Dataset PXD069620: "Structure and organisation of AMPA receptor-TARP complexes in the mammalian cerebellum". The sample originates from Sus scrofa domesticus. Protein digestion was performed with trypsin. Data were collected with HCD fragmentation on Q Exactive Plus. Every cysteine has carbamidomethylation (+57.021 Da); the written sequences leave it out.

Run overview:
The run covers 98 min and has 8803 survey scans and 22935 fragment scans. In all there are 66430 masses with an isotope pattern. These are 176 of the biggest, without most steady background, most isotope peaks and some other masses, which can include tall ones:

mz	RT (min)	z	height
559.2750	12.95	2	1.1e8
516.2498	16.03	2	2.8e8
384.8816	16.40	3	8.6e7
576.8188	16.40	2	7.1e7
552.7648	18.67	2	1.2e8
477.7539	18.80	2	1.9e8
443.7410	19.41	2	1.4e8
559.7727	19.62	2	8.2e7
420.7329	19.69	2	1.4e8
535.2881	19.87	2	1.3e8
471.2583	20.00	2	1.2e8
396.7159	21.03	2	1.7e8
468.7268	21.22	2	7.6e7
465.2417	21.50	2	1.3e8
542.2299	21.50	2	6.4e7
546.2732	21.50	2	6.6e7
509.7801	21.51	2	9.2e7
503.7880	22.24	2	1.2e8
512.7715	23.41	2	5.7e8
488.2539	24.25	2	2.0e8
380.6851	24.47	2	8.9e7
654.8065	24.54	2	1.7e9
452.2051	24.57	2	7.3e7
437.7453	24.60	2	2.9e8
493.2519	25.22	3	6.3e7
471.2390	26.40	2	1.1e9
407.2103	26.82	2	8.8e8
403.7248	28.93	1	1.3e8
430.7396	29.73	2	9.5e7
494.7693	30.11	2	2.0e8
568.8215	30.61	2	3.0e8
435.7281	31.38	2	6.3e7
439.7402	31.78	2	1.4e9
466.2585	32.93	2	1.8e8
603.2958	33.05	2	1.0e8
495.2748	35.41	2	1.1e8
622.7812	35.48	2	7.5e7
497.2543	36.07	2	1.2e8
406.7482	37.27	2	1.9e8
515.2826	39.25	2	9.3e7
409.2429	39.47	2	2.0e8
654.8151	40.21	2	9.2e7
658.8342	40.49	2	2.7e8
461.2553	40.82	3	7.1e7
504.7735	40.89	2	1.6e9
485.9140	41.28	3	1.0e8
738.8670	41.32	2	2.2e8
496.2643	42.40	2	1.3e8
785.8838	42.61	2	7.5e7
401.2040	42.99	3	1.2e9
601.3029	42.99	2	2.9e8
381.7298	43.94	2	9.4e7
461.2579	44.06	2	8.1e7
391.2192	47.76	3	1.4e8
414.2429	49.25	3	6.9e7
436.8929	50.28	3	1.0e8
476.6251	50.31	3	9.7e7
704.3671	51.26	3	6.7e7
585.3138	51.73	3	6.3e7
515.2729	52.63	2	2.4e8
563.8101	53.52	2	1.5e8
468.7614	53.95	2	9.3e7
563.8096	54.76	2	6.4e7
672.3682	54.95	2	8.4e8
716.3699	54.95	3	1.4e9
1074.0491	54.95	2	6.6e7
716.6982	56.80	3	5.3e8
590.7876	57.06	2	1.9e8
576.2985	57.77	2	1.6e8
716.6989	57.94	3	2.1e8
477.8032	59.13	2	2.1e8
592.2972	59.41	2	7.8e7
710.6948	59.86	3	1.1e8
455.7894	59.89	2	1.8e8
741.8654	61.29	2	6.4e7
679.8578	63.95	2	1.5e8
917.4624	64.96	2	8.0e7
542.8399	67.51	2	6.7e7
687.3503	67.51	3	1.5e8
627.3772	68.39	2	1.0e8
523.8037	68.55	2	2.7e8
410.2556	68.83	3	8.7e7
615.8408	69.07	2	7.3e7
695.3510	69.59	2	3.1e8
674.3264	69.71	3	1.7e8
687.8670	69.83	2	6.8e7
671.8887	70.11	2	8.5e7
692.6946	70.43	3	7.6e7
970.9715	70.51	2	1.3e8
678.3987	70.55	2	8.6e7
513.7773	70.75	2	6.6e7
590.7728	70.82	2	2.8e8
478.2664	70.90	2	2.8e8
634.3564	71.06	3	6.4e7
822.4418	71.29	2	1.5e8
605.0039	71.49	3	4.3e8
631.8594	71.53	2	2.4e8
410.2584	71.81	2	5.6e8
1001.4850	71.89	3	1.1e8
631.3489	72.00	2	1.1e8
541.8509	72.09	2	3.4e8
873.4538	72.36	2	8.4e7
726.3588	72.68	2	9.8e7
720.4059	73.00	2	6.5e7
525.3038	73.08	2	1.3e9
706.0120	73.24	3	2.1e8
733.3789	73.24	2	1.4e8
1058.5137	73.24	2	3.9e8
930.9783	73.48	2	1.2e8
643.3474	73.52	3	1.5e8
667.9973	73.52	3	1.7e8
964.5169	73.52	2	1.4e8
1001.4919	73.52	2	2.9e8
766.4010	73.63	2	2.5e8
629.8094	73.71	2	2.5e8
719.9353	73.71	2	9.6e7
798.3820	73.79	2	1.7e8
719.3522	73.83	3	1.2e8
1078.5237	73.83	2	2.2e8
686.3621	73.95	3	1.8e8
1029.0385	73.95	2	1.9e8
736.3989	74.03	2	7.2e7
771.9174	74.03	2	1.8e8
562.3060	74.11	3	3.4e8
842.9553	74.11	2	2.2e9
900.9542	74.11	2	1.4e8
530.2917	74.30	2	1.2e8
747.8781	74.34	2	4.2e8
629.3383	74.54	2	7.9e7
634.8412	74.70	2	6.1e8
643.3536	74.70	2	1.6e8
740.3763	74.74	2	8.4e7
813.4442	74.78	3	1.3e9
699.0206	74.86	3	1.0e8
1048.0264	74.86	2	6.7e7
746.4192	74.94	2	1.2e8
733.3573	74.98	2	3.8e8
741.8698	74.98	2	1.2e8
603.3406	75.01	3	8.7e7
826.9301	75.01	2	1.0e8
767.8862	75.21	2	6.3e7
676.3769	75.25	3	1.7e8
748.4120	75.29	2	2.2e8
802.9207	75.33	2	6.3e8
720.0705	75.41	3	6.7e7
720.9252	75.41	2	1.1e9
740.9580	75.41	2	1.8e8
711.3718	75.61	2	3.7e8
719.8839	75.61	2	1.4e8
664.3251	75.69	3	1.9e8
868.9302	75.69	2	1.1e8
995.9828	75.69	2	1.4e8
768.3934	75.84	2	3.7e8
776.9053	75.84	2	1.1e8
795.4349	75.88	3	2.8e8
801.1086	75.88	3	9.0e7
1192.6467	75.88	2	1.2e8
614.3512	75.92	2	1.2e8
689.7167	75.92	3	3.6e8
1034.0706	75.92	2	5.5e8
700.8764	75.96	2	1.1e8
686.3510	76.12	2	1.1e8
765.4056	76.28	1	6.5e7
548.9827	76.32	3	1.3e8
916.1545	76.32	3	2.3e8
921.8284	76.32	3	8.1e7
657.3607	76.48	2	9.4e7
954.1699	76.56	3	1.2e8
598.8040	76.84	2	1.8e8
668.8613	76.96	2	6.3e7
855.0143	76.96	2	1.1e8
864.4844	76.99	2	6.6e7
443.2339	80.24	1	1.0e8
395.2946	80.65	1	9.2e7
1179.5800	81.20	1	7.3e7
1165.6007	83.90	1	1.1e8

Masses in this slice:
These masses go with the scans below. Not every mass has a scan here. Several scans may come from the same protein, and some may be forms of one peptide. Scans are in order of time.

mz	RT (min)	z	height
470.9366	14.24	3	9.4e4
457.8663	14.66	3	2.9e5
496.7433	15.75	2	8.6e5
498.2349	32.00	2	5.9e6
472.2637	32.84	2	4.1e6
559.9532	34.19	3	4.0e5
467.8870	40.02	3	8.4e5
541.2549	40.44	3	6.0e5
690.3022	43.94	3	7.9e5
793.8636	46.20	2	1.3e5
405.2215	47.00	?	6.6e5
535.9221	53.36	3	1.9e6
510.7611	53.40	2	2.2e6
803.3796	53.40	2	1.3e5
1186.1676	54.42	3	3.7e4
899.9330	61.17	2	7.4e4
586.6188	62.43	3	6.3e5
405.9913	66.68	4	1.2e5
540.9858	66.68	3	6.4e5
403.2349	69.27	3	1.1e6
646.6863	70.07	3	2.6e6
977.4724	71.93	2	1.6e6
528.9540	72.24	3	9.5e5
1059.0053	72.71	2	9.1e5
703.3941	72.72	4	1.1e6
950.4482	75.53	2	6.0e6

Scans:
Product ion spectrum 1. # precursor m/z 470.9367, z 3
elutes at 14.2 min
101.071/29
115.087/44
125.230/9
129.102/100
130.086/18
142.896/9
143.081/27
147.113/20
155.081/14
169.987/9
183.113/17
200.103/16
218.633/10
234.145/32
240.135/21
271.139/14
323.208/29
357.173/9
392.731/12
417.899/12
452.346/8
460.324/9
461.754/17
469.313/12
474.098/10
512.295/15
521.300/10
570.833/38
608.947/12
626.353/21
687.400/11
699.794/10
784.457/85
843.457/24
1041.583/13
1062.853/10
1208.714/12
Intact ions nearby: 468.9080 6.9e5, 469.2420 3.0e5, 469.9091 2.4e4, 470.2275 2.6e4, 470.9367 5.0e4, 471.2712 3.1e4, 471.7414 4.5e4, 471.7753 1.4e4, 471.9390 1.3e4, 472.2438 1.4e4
Peptide candidates:
* AAQVEKPPKVESK [confident]
Explained peaks: [(101.071, "Q immonium"), (115.087, "a2"), (129.102, "y1-H2O"), (130.086, "y1-NH3"), (143.081, "b2"), (147.113, "y1"), (200.103, "int AQ"), (234.145, "y2"), (271.139, "b3"), (323.208, "int KPP"), (357.173, "int QVE"), (392.731, "y7++"), (512.295, "y9-H2O++"), (521.300, "y9++"), (570.833, "y10++"), (626.353, "y11-NH3++"), (687.400, "y6"), (784.457, "y7"), (1041.583, "y9")]

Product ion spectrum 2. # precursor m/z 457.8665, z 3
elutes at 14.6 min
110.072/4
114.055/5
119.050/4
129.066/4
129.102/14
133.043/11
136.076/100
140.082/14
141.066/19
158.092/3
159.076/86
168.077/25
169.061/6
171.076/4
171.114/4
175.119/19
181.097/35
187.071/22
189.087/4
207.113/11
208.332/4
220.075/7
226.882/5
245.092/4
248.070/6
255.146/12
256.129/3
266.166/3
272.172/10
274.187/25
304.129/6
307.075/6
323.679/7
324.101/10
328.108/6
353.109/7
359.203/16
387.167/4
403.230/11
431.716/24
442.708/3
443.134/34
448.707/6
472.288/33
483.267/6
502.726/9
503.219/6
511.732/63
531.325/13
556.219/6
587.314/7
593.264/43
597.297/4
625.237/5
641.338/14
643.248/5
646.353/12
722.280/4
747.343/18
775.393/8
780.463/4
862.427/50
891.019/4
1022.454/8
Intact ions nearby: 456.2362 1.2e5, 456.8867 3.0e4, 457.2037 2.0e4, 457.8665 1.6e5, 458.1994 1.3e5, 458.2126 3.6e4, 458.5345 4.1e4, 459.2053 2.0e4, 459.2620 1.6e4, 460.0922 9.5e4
Peptide candidates:
* DAYCSEDKEVR [confident]
Explained peaks: [(133.043, "C(cam) immonium"), (136.076, "Y immonium"), (158.092, "y1-NH3"), (159.076, "a2"), (169.061, "b2-H2O"), (175.119, "y1"), (187.071, "b2"), (220.075, "int CS-CO"), (248.070, "int CS"), (266.166, "y4++"), (274.187, "y2"), (323.679, "y5++"), (324.101, "int YC"), (403.230, "y3"), (431.716, "y7++"), (502.726, "y8-H2O++"), (503.219, "y8-NH3++"), (511.732, "y8++"), (531.325, "y4"), (593.264, "y9++"), (646.353, "y5"), (775.393, "y6"), (862.427, "y7"), (1022.454, "y8")]

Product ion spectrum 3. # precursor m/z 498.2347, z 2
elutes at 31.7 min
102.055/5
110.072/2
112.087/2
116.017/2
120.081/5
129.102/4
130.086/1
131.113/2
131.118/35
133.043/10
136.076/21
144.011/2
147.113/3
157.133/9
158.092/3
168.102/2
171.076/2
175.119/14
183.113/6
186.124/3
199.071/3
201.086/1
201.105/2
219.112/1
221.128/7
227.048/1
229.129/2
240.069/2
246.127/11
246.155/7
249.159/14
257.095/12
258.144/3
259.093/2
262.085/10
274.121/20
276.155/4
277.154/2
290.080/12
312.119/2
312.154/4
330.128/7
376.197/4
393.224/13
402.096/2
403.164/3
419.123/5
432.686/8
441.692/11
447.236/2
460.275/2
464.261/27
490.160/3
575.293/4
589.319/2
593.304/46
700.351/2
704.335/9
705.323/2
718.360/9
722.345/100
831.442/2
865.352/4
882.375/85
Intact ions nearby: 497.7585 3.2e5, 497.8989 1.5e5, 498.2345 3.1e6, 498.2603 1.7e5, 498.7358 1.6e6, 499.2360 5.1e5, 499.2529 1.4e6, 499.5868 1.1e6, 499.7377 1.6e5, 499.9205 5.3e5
Peptide candidates:
* ICEEAFAR [confident]
Explained peaks: [(102.055, "E immonium"), (112.087, "R-NH3 immonium"), (120.081, "F immonium"), (133.043, "C(cam) immonium"), (158.092, "y1-NH3"), (175.119, "y1"), (201.086, "int EA"), (219.112, "int AF"), (229.129, "y2-NH3"), (246.127, "a2"), (246.155, "y2"), (259.093, "int EE"), (262.085, "int CE-CO"), (274.121, "b2"), (290.080, "int CE"), (312.119, "int EEA-H2O"), (330.128, "int EEA"), (376.197, "y3-NH3"), (393.224, "y3"), (403.164, "b3"), (419.123, "int CEE"), (432.686, "y7-H2O++"), (441.692, "y7++"), (447.236, "y4-NH3"), (464.261, "y4"), (490.160, "int CEEA"), (575.293, "y5-H2O"), (593.304, "y5"), (704.335, "y6-H2O"), (705.323, "y6-NH3"), (722.345, "y6"), (865.352, "y7-NH3"), (882.375, "y7")]

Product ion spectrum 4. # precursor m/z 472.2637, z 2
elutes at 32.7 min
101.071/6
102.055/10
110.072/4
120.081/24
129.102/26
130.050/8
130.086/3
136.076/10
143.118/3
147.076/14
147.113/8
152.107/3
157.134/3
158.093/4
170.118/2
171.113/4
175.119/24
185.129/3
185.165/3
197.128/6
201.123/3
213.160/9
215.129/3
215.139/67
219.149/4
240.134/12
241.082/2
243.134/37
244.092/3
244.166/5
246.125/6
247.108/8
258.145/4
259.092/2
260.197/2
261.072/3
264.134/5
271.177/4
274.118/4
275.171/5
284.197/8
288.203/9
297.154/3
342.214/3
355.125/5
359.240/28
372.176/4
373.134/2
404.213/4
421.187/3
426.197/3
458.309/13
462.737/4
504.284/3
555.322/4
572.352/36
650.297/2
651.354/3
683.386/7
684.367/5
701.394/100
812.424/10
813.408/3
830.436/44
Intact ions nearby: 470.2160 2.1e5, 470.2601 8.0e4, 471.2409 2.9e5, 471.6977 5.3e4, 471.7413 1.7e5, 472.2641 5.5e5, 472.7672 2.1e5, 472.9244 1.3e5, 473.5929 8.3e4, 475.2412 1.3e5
Peptide candidates:
* LEENVALR [confident]
Explained peaks: [(102.055, "E immonium"), (143.118, "int VA-CO"), (157.134, "int AL-CO"), (158.093, "y1-NH3"), (171.113, "int VA"), (175.119, "y1"), (185.129, "int AL"), (215.139, "a2"), (241.082, "int EE-H2O"), (243.134, "b2"), (244.092, "int EN"), (259.092, "int EE"), (271.177, "y2-NH3"), (284.197, "int VAL"), (288.203, "y2"), (342.214, "y3-NH3"), (355.125, "int EEN-H2O"), (359.240, "y3"), (372.176, "b3"), (373.134, "int EEN"), (458.309, "y4"), (555.322, "y5-NH3"), (572.352, "y5"), (683.386, "y6-H2O"), (684.367, "y6-NH3"), (701.394, "y6"), (812.424, "y7-H2O"), (813.408, "y7-NH3"), (830.436, "y7")]

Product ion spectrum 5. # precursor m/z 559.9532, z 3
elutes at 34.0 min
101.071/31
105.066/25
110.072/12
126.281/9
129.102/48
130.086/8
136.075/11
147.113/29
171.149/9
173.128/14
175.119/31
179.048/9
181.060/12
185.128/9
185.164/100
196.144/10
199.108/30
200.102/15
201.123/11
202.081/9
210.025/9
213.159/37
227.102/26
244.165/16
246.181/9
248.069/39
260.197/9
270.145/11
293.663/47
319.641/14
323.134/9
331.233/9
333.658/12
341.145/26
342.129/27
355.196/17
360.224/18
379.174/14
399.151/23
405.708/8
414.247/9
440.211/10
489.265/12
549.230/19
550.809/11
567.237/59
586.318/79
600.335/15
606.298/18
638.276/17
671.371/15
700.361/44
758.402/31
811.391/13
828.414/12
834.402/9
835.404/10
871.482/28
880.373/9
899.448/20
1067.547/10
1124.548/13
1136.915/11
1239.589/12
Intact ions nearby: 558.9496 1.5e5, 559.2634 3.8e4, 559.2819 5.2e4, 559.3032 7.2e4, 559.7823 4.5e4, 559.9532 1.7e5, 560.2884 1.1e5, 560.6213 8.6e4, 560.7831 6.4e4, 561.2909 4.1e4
Peptide candidates:
* VIPEDGPAAQNPENVK [confident]
Explained peaks: [(101.071, "Q immonium"), (129.102, "y1-H2O"), (130.086, "y1-NH3"), (147.113, "y1"), (185.164, "a2"), (213.159, "b2"), (246.181, "y2"), (293.663, "y5++"), (323.134, "int NPE-H2O"), (341.145, "int NPE"), (342.129, "int PED"), (360.224, "y3"), (399.151, "int PEDG"), (405.708, "y7-H2O++"), (440.211, "int PENV"), (489.265, "y4"), (567.237, "int PEDGPA"), (586.318, "y5"), (700.361, "y6"), (811.391, "y7-NH3"), (828.414, "y7"), (899.448, "y8"), (1067.547, "y10"), (1239.589, "y12")]

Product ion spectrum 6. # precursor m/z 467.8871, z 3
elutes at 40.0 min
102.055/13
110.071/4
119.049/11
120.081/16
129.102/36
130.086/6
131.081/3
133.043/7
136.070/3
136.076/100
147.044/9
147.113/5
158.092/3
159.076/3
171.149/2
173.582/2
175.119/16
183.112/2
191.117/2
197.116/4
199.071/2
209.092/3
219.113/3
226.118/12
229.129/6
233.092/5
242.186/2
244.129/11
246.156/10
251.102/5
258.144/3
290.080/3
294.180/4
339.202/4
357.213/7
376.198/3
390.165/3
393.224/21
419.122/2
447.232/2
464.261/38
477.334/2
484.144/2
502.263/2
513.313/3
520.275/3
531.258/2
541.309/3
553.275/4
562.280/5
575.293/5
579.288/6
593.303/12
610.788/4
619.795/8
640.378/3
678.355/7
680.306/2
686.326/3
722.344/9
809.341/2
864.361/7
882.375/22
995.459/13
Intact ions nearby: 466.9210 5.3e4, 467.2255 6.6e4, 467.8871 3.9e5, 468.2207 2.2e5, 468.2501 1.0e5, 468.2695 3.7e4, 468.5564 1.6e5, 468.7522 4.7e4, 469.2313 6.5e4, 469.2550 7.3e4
Compared with scan 3, the neutral mass is about 406.18 Da heavier. Recurring here: scan 3's y1, y2, y3, y4, y5, y6 and y7. Shifted by that mass: that scan's b2 to 680.306 (b5 here), b3 to 809.341 (b6 here).
Peptide candidates:
* YDKICEEAFAR [confident]
Explained peaks: [(102.055, "E immonium"), (120.081, "F immonium"), (133.043, "C(cam) immonium"), (136.076, "Y immonium"), (158.092, "y1-NH3"), (175.119, "y1"), (191.117, "int AF-CO"), (197.116, "y3++"), (219.113, "int AF"), (229.129, "y2-NH3"), (242.186, "int KI"), (244.129, "int DK"), (246.156, "y2"), (251.102, "a2"), (290.080, "int CE"), (357.213, "int DKI"), (376.198, "y3-NH3"), (390.165, "b3-NH3"), (393.224, "y3"), (419.122, "int CEE"), (447.232, "y4-NH3"), (464.261, "y4"), (502.263, "b4-H2O"), (520.275, "b4"), (531.258, "int KICE"), (553.275, "y9-H2O++"), (562.280, "y9++"), (575.293, "y5-H2O"), (593.303, "y5"), (610.788, "y10-H2O++"), (619.795, "y10++"), (680.306, "b5"), (722.344, "y6"), (809.341, "b6"), (864.361, "y7-H2O"), (882.375, "y7"), (995.459, "y8")]

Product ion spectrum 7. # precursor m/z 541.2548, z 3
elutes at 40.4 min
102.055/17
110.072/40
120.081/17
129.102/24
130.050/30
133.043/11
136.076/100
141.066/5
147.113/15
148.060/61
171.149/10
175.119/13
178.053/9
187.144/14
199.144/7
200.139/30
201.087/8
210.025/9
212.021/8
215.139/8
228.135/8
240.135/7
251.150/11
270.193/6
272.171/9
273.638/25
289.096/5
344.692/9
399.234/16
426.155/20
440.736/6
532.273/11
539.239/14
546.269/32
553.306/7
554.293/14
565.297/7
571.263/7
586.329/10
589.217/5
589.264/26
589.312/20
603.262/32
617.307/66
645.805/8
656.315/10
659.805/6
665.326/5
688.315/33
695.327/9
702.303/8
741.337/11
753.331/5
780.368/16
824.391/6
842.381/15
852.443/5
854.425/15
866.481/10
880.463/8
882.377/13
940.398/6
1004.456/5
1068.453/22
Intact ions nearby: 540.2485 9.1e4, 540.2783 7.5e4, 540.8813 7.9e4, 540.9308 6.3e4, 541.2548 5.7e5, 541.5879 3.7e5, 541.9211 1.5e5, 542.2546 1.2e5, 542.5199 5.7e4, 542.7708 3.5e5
Peptide candidates:
* RLEM(+15.99)AYCQHIGVE [confident]
Explained peaks: [(102.055, "E immonium"), (110.072, "H immonium"), (130.050, "y1-H2O"), (133.043, "C(cam) immonium"), (136.076, "Y immonium"), (148.060, "y1"), (251.150, "int HI"), (270.193, "b2"), (273.638, "b4++"), (289.096, "int CQ"), (399.234, "b3"), (426.155, "int CQH"), (539.239, "int CQHI"), (546.269, "b4"), (553.306, "b5-CH4SO"), (554.293, "y5"), (589.217, "int YCQH"), (589.312, "a5"), (603.262, "b9++"), (617.307, "b5"), (659.805, "b10++"), (665.326, "y6-NH3"), (688.315, "b11++"), (780.368, "b6"), (842.381, "y7"), (940.398, "b7"), (1004.456, "b8-CH4SO"), (1068.453, "b8")]

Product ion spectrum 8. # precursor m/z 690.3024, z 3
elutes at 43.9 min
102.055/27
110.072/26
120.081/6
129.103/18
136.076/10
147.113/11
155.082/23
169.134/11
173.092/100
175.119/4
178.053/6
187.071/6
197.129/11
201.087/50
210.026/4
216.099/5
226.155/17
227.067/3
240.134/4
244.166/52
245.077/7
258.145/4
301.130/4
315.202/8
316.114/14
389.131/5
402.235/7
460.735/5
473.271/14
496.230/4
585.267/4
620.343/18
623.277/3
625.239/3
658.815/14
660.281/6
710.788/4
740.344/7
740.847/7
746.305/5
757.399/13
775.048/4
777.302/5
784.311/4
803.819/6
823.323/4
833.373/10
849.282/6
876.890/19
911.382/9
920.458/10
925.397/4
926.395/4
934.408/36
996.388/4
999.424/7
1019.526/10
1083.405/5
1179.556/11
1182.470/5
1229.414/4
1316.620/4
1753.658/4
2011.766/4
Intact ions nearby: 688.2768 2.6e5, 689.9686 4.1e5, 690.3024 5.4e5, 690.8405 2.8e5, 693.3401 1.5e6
Peptide candidates:
* AEDSGEYHCVYHFASAPK via the M+1 peak [confident]
Explained peaks: [(102.055, "E immonium"), (110.072, "H immonium"), (120.081, "F immonium"), (129.103, "y1-H2O"), (136.076, "Y immonium"), (147.113, "y1"), (173.092, "a2"), (187.071, "int GE"), (201.087, "b2"), (226.155, "y2-H2O"), (227.067, "int ED-H2O"), (244.166, "y2"), (245.077, "int ED"), (301.130, "int YH"), (315.202, "y3"), (316.114, "b3"), (389.131, "int EDSG"), (402.235, "y4"), (460.735, "y8++"), (473.271, "y5"), (620.343, "y6"), (623.277, "y16+++"), (658.815, "y11++"), (740.344, "y12++"), (740.847, "y12++ isotope"), (757.399, "y7"), (833.373, "y14++"), (876.890, "y15++"), (920.458, "y8"), (925.397, "y16-H2O++"), (934.408, "y16++"), (1019.526, "y9"), (1179.556, "y10"), (1316.620, "y11")]

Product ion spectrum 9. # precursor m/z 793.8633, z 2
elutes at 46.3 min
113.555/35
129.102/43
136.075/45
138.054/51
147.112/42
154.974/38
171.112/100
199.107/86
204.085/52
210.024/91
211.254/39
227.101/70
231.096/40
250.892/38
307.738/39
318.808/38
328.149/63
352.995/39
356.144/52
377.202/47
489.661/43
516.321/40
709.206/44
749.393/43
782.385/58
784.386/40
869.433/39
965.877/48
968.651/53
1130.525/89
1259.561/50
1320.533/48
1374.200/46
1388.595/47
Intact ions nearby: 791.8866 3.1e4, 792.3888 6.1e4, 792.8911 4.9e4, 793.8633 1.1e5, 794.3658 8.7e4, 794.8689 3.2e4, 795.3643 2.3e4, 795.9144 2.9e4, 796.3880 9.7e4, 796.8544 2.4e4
Peptide candidates:
* TPEEGGYAYEITEK [fairly confident]
Explained peaks: [(129.102, "y1-H2O"), (136.075, "Y immonium"), (147.112, "y1"), (171.112, "a2"), (199.107, "b2"), (328.149, "b3"), (356.144, "int PEE"), (377.202, "y3"), (782.385, "y6"), (1130.525, "y10"), (1259.561, "y11"), (1388.595, "y12")]

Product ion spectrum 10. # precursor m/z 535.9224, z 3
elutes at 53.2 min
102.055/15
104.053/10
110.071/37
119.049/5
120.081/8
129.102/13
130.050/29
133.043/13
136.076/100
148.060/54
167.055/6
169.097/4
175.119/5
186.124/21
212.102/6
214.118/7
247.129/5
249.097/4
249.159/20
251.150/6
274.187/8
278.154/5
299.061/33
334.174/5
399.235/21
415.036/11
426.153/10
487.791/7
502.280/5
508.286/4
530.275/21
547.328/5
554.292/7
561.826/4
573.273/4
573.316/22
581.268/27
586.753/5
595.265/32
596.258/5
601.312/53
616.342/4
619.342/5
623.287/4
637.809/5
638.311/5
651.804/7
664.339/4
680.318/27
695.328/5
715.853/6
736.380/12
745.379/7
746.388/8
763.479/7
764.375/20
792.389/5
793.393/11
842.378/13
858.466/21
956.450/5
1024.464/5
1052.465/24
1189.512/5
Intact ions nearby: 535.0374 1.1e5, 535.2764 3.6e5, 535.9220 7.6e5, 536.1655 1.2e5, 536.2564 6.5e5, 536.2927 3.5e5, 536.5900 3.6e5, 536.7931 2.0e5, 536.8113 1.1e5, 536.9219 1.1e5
Compared with scan 7, this peptide measures about 16.00 Da lighter. The peaks in common include scan 7's b3, y1, y5 and y7. Shifted by that mass, divided by the ion's charge: scan 7's b4 to 530.275, b5 to 601.312, b6 to 764.375, b8 to 1052.465, b9++ to 595.265.
Peptide candidates:
* RLEMAYCQHIGVE [confident]
Explained peaks: [(102.055, "E immonium"), (104.053, "M immonium"), (110.071, "H immonium"), (130.050, "y1-H2O"), (133.043, "C(cam) immonium"), (136.076, "Y immonium"), (148.060, "y1"), (247.129, "y2"), (251.150, "int HI"), (399.235, "b3"), (426.153, "int CQH"), (502.280, "a4"), (530.275, "b4"), (554.292, "y5"), (573.316, "a5"), (586.753, "b9-NH3++"), (595.265, "b9++"), (601.312, "b5"), (651.804, "b10++"), (664.339, "y6-H2O"), (680.318, "b11++"), (736.380, "a6"), (764.375, "b6"), (842.378, "y7"), (1024.464, "a8"), (1052.465, "b8"), (1189.512, "b9")]

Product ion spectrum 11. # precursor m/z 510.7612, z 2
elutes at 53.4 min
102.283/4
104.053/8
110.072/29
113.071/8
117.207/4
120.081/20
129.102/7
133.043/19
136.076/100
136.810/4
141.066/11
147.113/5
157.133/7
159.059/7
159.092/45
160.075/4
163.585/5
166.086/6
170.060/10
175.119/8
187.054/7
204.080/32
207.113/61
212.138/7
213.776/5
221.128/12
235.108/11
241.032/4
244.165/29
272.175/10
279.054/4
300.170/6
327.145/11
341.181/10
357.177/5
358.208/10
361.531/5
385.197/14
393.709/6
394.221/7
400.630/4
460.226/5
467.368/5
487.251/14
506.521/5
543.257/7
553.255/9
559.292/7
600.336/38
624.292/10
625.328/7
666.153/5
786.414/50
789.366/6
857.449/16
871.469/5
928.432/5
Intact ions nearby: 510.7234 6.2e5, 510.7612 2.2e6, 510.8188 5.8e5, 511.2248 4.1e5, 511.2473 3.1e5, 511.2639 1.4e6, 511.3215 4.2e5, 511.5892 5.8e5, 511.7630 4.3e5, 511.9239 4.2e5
Peptide candidates:
* YAWLENPK [confident]
Explained peaks: [(129.102, "y1-H2O"), (136.076, "Y immonium"), (147.113, "y1"), (159.092, "W immonium"), (207.113, "a2"), (235.108, "b2"), (244.165, "y2"), (272.175, "int WL-CO"), (300.170, "int WL"), (341.181, "y3-NH3"), (357.177, "int LEN"), (358.208, "y3"), (385.197, "y6-NH3++"), (393.709, "y6++"), (487.251, "y4"), (543.257, "int WLEN"), (600.336, "y5"), (786.414, "y6"), (857.449, "y7")]

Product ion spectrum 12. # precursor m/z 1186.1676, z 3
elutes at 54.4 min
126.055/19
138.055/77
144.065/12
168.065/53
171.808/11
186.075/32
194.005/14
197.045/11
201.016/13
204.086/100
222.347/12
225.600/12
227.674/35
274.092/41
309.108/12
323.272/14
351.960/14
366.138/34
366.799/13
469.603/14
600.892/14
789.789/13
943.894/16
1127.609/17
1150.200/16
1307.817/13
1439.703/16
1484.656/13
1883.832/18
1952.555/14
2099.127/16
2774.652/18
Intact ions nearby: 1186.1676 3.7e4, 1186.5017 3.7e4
Peptide candidates: no confident match

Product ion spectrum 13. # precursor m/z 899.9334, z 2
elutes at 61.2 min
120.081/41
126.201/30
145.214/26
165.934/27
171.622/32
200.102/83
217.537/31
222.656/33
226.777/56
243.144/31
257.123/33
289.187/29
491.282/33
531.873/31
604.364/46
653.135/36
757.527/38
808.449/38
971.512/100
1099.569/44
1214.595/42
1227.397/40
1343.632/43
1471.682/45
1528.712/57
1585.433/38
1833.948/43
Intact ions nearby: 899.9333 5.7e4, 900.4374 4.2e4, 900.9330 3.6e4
Peptide candidates:
* AAGAGGAEDQYGFLTTAAK [confident]
Explained peaks: [(120.081, "F immonium"), (200.102, "b3"), (257.123, "int AGAG"), (289.187, "y3"), (491.282, "y5"), (604.364, "y6"), (808.449, "y8"), (971.512, "y9"), (1099.569, "y10"), (1214.595, "y11"), (1343.632, "y12"), (1471.682, "y14"), (1528.712, "y15")]

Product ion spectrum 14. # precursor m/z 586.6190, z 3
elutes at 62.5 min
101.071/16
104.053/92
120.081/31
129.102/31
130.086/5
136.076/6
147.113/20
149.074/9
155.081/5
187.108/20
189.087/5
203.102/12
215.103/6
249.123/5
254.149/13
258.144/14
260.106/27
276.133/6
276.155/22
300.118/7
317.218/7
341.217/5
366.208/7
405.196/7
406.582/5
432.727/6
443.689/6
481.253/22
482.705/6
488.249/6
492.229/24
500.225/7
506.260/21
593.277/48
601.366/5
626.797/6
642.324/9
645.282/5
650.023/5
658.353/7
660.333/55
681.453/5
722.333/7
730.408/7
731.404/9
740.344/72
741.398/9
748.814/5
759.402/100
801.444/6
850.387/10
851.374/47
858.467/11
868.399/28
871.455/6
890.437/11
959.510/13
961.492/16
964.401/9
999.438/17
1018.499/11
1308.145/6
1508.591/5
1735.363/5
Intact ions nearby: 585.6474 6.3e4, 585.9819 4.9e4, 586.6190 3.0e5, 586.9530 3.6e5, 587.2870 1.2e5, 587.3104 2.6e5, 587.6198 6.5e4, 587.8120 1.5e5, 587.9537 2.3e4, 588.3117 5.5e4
Peptide candidates:
* KFETPGVMQFTSEEK [confident]
Explained peaks: [(101.071, "Q immonium"), (104.053, "M immonium"), (120.081, "F immonium"), (129.102, "y1-H2O"), (130.086, "y1-NH3"), (147.113, "y1"), (155.081, "int PG"), (189.087, "int TS"), (203.102, "y3++"), (249.123, "int FT"), (254.149, "int PGV"), (258.144, "y2-H2O"), (260.106, "int MQ"), (276.133, "int QF"), (276.155, "y2"), (405.196, "y3"), (488.249, "b4-H2O"), (492.229, "y4"), (500.225, "y8++"), (506.260, "b4"), (593.277, "y5"), (626.797, "y11++"), (642.324, "b6-H2O"), (660.333, "b6"), (722.333, "y6-H2O"), (731.404, "a7"), (740.344, "y6"), (759.402, "b7"), (850.387, "y7-H2O"), (851.374, "y7-NH3"), (868.399, "y7"), (890.437, "b8"), (999.438, "y8"), (1018.499, "b9")]
Looks chimeric with: DVTGAEALLER [z=2] - b2 215.103, y5 601.366, y6 730.408, y7 801.444, y8 858.467, y9 959.510

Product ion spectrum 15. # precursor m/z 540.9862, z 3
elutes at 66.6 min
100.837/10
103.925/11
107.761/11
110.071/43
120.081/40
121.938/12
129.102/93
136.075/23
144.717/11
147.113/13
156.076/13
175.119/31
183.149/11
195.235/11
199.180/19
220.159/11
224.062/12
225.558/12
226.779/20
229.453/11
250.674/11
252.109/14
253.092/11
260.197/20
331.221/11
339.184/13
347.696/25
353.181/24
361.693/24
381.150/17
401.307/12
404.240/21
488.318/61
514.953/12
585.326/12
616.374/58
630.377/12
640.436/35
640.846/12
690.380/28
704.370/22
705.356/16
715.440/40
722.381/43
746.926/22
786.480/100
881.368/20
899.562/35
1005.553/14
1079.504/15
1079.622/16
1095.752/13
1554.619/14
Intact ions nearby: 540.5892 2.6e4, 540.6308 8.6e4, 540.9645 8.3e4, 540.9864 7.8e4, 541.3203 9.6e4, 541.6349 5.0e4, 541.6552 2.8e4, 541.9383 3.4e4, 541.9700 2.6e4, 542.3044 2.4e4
Peptide candidates:
* KLVEDHLAVQSLIR [confident]
Explained peaks: [(110.071, "H immonium"), (175.119, "y1"), (253.092, "int DH"), (353.181, "b6-NH3++"), (361.693, "b6++"), (488.318, "y4"), (585.326, "b5"), (616.374, "y5"), (640.846, "y11++"), (690.380, "y12++"), (704.370, "b6-H2O"), (705.356, "b6-NH3"), (715.440, "y6"), (722.381, "b6"), (746.926, "y13++"), (786.480, "y7"), (899.562, "y8"), (1005.553, "b9")]

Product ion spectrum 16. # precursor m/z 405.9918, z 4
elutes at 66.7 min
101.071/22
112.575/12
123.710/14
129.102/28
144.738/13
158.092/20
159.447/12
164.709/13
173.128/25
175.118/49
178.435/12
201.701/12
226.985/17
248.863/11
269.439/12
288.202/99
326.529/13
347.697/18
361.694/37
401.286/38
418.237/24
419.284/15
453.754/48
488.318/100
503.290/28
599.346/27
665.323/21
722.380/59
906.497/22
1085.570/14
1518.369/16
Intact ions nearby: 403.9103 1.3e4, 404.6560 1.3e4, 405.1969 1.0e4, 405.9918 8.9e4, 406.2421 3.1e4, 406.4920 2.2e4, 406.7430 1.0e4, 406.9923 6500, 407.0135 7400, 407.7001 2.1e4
Same neutral mass as scan 15, in a different charge state and at about the same time. The peaks in common include scan 15's b6, b6++, y1 and y4.
Peptide candidates:
* KLVEDHLAVQSLIR [confident]
Explained peaks: [(101.071, "Q immonium"), (158.092, "y1-NH3"), (175.118, "y1"), (288.202, "y2"), (361.694, "b6++"), (401.286, "y3"), (418.237, "b7++"), (453.754, "b8++"), (488.318, "y4"), (503.290, "b9++"), (599.346, "y5-NH3"), (722.380, "b6"), (906.497, "b8")]

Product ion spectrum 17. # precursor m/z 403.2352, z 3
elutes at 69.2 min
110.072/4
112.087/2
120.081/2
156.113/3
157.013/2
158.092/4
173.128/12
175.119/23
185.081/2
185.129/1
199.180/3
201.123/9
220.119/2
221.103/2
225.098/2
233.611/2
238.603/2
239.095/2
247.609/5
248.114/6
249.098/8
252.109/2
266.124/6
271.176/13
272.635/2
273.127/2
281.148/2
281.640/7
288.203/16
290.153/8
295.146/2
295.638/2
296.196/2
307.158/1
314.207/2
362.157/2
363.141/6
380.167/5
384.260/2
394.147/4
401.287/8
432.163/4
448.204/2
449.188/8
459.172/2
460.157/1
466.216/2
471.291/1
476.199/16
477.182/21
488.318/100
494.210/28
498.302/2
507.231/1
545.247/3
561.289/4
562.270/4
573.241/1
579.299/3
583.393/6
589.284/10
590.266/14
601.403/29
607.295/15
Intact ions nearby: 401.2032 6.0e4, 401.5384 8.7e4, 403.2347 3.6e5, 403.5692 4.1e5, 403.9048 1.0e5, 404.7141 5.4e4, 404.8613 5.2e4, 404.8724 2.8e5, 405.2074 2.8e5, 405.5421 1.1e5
Peptide candidates:
* QHNNLLSILR [confident]
Explained peaks: [(110.072, "H immonium"), (112.087, "R-NH3 immonium"), (158.092, "y1-NH3"), (173.128, "int LS-CO"), (175.119, "y1"), (201.123, "int LS"), (238.603, "b4-H2O++"), (239.095, "b4-NH3++"), (247.609, "b4++"), (248.114, "b2-H2O"), (249.098, "b2-NH3"), (252.109, "int HN"), (266.124, "b2"), (271.176, "y2-NH3"), (288.203, "y2"), (295.146, "b5-H2O++"), (295.638, "b5-NH3++"), (296.196, "int LLS-H2O"), (314.207, "int LLS"), (362.157, "b3-H2O"), (363.141, "b3-NH3"), (380.167, "b3"), (384.260, "y3-NH3"), (401.287, "y3"), (466.216, "a4"), (471.291, "y4-NH3"), (476.199, "b4-H2O"), (477.182, "b4-NH3"), (488.318, "y4"), (494.210, "b4"), (579.299, "a5"), (583.393, "y5-H2O"), (589.284, "b5-H2O"), (590.266, "b5-NH3"), (601.403, "y5"), (607.295, "b5")]

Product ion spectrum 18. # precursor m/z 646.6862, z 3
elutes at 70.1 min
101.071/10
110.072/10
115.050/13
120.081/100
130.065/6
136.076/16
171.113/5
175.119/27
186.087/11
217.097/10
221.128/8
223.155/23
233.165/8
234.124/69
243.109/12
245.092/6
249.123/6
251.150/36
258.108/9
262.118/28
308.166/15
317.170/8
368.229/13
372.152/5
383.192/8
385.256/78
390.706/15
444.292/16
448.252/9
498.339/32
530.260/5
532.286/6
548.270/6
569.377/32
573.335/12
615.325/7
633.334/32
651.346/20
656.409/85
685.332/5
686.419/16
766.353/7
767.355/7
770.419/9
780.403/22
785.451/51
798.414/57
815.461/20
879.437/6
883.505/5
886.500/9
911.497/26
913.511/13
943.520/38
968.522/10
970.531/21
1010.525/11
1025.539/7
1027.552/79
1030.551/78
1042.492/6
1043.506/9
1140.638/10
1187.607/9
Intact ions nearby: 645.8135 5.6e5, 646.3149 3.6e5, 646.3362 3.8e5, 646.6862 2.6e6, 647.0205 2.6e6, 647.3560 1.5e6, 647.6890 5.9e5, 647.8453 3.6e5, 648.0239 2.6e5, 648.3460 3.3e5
Peptide candidates:
* HLPTTTFIGGQESALPLR [confident]
Explained peaks: [(101.071, "Q immonium"), (110.072, "H immonium"), (115.050, "int GG"), (120.081, "F immonium"), (171.113, "int IG"), (175.119, "y1"), (186.087, "int GQ"), (221.128, "int TF-CO"), (223.155, "a2"), (243.109, "int GGQ"), (249.123, "int TF"), (251.150, "b2"), (258.108, "int QE"), (317.170, "b6-H2O++"), (368.229, "y3-NH3"), (372.152, "int GGQE"), (385.256, "y3"), (390.706, "b7-H2O++"), (448.252, "y8-H2O++"), (498.339, "y4"), (532.286, "b5-H2O"), (548.270, "int PTTTF"), (569.377, "y5"), (633.334, "b6-H2O"), (651.346, "b6"), (656.409, "y6"), (770.419, "a7"), (780.403, "b7-H2O"), (785.451, "y7"), (798.414, "b7"), (883.505, "a8"), (911.497, "b8"), (913.511, "y8"), (968.522, "b9"), (970.531, "y9"), (1010.525, "y10-NH3"), (1025.539, "b10"), (1027.552, "y10"), (1140.638, "y11")]

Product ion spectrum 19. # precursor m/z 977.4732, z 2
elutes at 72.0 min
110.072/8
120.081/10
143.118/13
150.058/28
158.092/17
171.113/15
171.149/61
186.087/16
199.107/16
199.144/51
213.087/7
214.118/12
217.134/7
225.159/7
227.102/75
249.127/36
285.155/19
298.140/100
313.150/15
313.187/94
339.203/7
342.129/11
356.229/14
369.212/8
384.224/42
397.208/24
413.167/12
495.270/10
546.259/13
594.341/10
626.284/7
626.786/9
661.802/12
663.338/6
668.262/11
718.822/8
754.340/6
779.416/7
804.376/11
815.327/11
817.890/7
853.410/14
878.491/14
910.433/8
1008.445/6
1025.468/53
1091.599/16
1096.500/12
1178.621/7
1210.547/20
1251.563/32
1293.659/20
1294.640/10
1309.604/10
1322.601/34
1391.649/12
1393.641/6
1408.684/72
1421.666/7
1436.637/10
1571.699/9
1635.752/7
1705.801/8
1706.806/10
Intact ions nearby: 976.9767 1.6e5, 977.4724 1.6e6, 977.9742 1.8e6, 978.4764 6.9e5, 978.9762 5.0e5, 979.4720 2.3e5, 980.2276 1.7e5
Peptide candidates:
* VVNAPIFHVNSDDPEAVM [confident]
Explained peaks: [(110.072, "H immonium"), (120.081, "F immonium"), (143.118, "int AV-CO"), (150.058, "y1"), (158.092, "int NA-CO"), (171.113, "int AV"), (171.149, "a2"), (186.087, "int NA"), (199.107, "int PE-CO"), (199.144, "b2"), (213.087, "int DP"), (214.118, "int VN"), (227.102, "int PE"), (249.127, "y2"), (285.155, "int VNA"), (298.140, "int PEA"), (313.187, "b3"), (342.129, "int DPE"), (356.229, "a4"), (384.224, "b4"), (397.208, "int PEAV"), (413.167, "int DPEA"), (495.270, "int PIFH"), (546.259, "y5"), (594.341, "int PIFHV"), (817.890, "b15++"), (853.410, "b16++"), (878.491, "b8"), (1091.599, "b10"), (1178.621, "b11"), (1293.659, "b12"), (1391.649, "b13-NH3"), (1408.684, "b13")]

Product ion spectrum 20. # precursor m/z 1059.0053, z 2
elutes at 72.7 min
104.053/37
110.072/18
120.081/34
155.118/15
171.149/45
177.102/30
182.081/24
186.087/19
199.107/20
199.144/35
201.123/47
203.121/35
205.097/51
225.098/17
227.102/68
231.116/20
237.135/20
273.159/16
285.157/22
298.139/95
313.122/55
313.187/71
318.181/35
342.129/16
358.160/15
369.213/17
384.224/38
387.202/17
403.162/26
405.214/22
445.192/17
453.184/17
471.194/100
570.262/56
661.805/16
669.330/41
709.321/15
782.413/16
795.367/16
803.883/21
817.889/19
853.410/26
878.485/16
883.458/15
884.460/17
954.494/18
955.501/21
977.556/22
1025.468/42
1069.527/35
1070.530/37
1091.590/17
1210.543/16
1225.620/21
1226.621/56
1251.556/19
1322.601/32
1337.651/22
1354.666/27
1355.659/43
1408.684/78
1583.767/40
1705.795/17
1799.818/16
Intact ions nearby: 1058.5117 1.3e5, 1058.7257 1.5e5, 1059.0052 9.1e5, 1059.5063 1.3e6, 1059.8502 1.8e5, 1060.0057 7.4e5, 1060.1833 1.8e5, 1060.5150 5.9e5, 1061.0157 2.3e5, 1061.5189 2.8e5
Compared with scan 19, this peptide measures about 163.06 Da heavier. Shared peaks include scan 19's b2, b3, b4, b8, b10, b13, b15++ and b16++. Moved by the same mass: that scan's y1 to 313.122 (y2 here), y5 to 709.321 (y6 here).
Peptide candidates:
* VVNAPIFHVNSDDPEAVMY [confident]
Explained peaks: [(104.053, "M immonium"), (110.072, "H immonium"), (120.081, "F immonium"), (171.149, "a2"), (182.081, "y1"), (199.144, "b2"), (285.157, "int VNA"), (298.139, "int PEA"), (313.122, "y2"), (313.187, "b3"), (342.129, "int DPE"), (384.224, "b4"), (709.321, "y6"), (817.889, "b15++"), (853.410, "b16++"), (878.485, "b8"), (977.556, "b9"), (1091.590, "b10"), (1408.684, "b13")]

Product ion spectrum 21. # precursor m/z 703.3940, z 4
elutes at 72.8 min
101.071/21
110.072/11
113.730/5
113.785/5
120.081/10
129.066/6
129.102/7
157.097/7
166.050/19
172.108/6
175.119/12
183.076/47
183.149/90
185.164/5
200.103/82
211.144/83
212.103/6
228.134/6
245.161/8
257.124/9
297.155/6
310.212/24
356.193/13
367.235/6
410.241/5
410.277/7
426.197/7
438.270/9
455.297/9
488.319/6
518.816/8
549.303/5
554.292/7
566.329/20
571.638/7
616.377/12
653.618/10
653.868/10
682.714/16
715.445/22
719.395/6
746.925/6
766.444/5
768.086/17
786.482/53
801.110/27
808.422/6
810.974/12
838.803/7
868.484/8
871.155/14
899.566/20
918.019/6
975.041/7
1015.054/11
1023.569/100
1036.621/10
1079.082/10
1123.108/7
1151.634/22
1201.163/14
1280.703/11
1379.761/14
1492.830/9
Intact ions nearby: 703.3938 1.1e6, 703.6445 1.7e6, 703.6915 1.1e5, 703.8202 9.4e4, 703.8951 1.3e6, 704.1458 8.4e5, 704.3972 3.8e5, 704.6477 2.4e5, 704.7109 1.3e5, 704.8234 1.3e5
Against scan 15, this peptide measures about 1189.61 Da heavier. Recurring here: scan 15's y1, y4, y5, y6, y7, y8 and y13++.
Peptide candidates:
* AQPLVGAQPNVDKLVEDHLAVQSLIR [confident]
Explained peaks: [(101.071, "Q immonium"), (110.072, "H immonium"), (129.066, "int GA"), (129.102, "int VG-CO"), (157.097, "int VG"), (172.108, "a2"), (175.119, "y1"), (183.076, "b2-NH3"), (183.149, "int PL-CO"), (200.103, "b2"), (211.144, "int PL"), (212.103, "int PN"), (228.134, "int VQ"), (257.124, "int GAQ"), (297.155, "b3"), (310.212, "int PLV"), (356.193, "int VGAQ"), (367.235, "int PLVG"), (410.241, "b4"), (426.197, "int PNVD"), (438.270, "int QPLV"), (488.319, "y4"), (518.816, "y9++"), (549.303, "b6-NH3"), (554.292, "int PNVDK"), (566.329, "b6"), (616.377, "y5"), (653.618, "y24++++"), (653.868, "y24++++ isotope"), (682.714, "y18+++"), (715.445, "y6"), (746.925, "y13++"), (768.086, "y21+++"), (786.482, "y7"), (801.110, "y22+++"), (810.974, "y14++"), (838.803, "y23+++"), (868.484, "y15++"), (871.155, "y24+++"), (899.566, "y8"), (918.019, "y16++"), (975.041, "y17++"), (1015.054, "y18-NH3++"), (1023.569, "y18++"), (1036.621, "y9"), (1079.082, "y19-NH3++"), (1123.108, "y20++"), (1201.163, "y22++"), (1280.703, "y11"), (1379.761, "y12")]

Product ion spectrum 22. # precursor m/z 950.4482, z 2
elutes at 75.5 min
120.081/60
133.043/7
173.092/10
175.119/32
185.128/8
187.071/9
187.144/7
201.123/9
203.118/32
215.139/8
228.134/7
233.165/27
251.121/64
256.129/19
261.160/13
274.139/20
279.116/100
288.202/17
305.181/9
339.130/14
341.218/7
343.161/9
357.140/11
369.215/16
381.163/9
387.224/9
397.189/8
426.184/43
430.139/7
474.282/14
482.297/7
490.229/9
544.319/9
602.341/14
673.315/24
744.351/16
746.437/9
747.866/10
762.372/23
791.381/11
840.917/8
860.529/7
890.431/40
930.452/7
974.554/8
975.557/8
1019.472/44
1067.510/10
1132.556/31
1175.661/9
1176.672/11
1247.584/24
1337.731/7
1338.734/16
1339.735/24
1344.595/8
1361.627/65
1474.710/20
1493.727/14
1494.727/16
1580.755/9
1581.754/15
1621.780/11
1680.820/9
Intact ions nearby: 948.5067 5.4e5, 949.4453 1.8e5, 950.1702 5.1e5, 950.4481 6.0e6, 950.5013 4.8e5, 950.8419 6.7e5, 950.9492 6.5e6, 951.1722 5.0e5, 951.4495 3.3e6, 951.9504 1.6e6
Peptide candidates:
* FMFINDLEQCQWIR [confident]
Explained peaks: [(120.081, "F immonium"), (133.043, "C(cam) immonium"), (175.119, "y1"), (228.134, "int IN"), (233.165, "int FI-CO"), (251.121, "a2"), (261.160, "int FI"), (279.116, "b2"), (288.202, "y2"), (343.161, "int IND"), (426.184, "b3"), (474.282, "y3"), (490.229, "int FIND"), (602.341, "y4"), (762.372, "y5"), (890.431, "y6"), (1019.472, "y7"), (1132.556, "y8"), (1247.584, "y9"), (1344.595, "y10-NH3"), (1361.627, "y10"), (1474.710, "y11"), (1621.780, "y12")]

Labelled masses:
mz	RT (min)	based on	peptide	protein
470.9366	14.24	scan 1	AAQVEKPPKVESK	MAP1B
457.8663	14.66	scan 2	DAYCSEDKEVR	MAP1B
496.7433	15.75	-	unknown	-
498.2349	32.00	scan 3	ICEEAFAR	2-oxoglutarate dehydrogenase complex component E1 (A0A480IZC4)
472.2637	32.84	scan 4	LEENVALR	PPP3CA
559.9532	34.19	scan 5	VIPEDGPAAQNPENVK	2-oxoglutarate dehydrogenase complex component E1 (A0A480IZC4)
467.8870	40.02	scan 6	YDKICEEAFAR	2-oxoglutarate dehydrogenase complex component E1 (A0A480IZC4)
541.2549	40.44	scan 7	RLEM(+15.99)AYCQHIGVE	2-oxoglutarate dehydrogenase complex component E1 (A0A480IZC4)
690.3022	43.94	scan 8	AEDSGEYHCVYHFASAPK via the M+1 peak	NPTN
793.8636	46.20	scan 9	TPEEGGYAYEITEK	MAP1B
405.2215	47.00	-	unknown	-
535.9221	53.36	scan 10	RLEMAYCQHIGVE	2-oxoglutarate dehydrogenase complex component E1 (A0A480IZC4)
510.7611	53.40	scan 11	YAWLENPK	2-oxoglutarate dehydrogenase complex component E1 (A0A480IZC4)
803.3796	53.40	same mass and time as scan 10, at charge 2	RLEMAYCQHIGVE	2-oxoglutarate dehydrogenase complex component E1 (A0A480IZC4)
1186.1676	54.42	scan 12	unknown	-
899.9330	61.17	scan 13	AAGAGGAEDQYGFLTTAAK	MAP1B
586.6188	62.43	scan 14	KFETPGVMQFTSEEK	2-oxoglutarate dehydrogenase complex component E1 (A0A480IZC4)
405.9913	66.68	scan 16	KLVEDHLAVQSLIR	2-oxoglutarate dehydrogenase complex component E1 (A0A480IZC4)
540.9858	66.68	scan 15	KLVEDHLAVQSLIR	2-oxoglutarate dehydrogenase complex component E1 (A0A480IZC4)
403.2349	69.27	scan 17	QHNNLLSILR	PPP3CA
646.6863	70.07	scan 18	HLPTTTFIGGQESALPLR	2-oxoglutarate dehydrogenase complex component E1 (A0A480IZC4)
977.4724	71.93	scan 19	VVNAPIFHVNSDDPEAVM	2-oxoglutarate dehydrogenase complex component E1 (A0A480IZC4)
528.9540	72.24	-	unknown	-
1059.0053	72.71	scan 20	VVNAPIFHVNSDDPEAVMY	2-oxoglutarate dehydrogenase complex component E1 (A0A480IZC4)
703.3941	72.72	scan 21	AQPLVGAQPNVDKLVEDHLAVQSLIR	2-oxoglutarate dehydrogenase complex component E1 (A0A480IZC4)
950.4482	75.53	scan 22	FMFINDLEQCQWIR	2-oxoglutarate dehydrogenase complex component E1 (A0A480IZC4)

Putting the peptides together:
- Scans 1, 2, 9 and 13: 4 peptides of Microtubule associated protein 1B (MAP1B, A0A287BL20). These scans cover residues 571-583, 1056-1074, 1228-1238 and 1938-1951 of its 2474 residues.
- Scans 3, 5, 6, 7, 10, 11, 14, 15, 16, 18, 19, 20, 21 and 22: 12 peptides of 2-oxoglutarate dehydrogenase complex component E1 (A0A480IZC4). These scans cover residues 63-70, 110-135, 202-219, 224-250, 252-266, 482-500, 577-587 and 899-914 of its 1038 residues.
- Scans 4 and 17: 2 peptides of Serine/threonine-protein phosphatase (PPP3CA, A0A8D0PCZ9). These scans cover residues 88-95 and 302-311 of its 553 residues.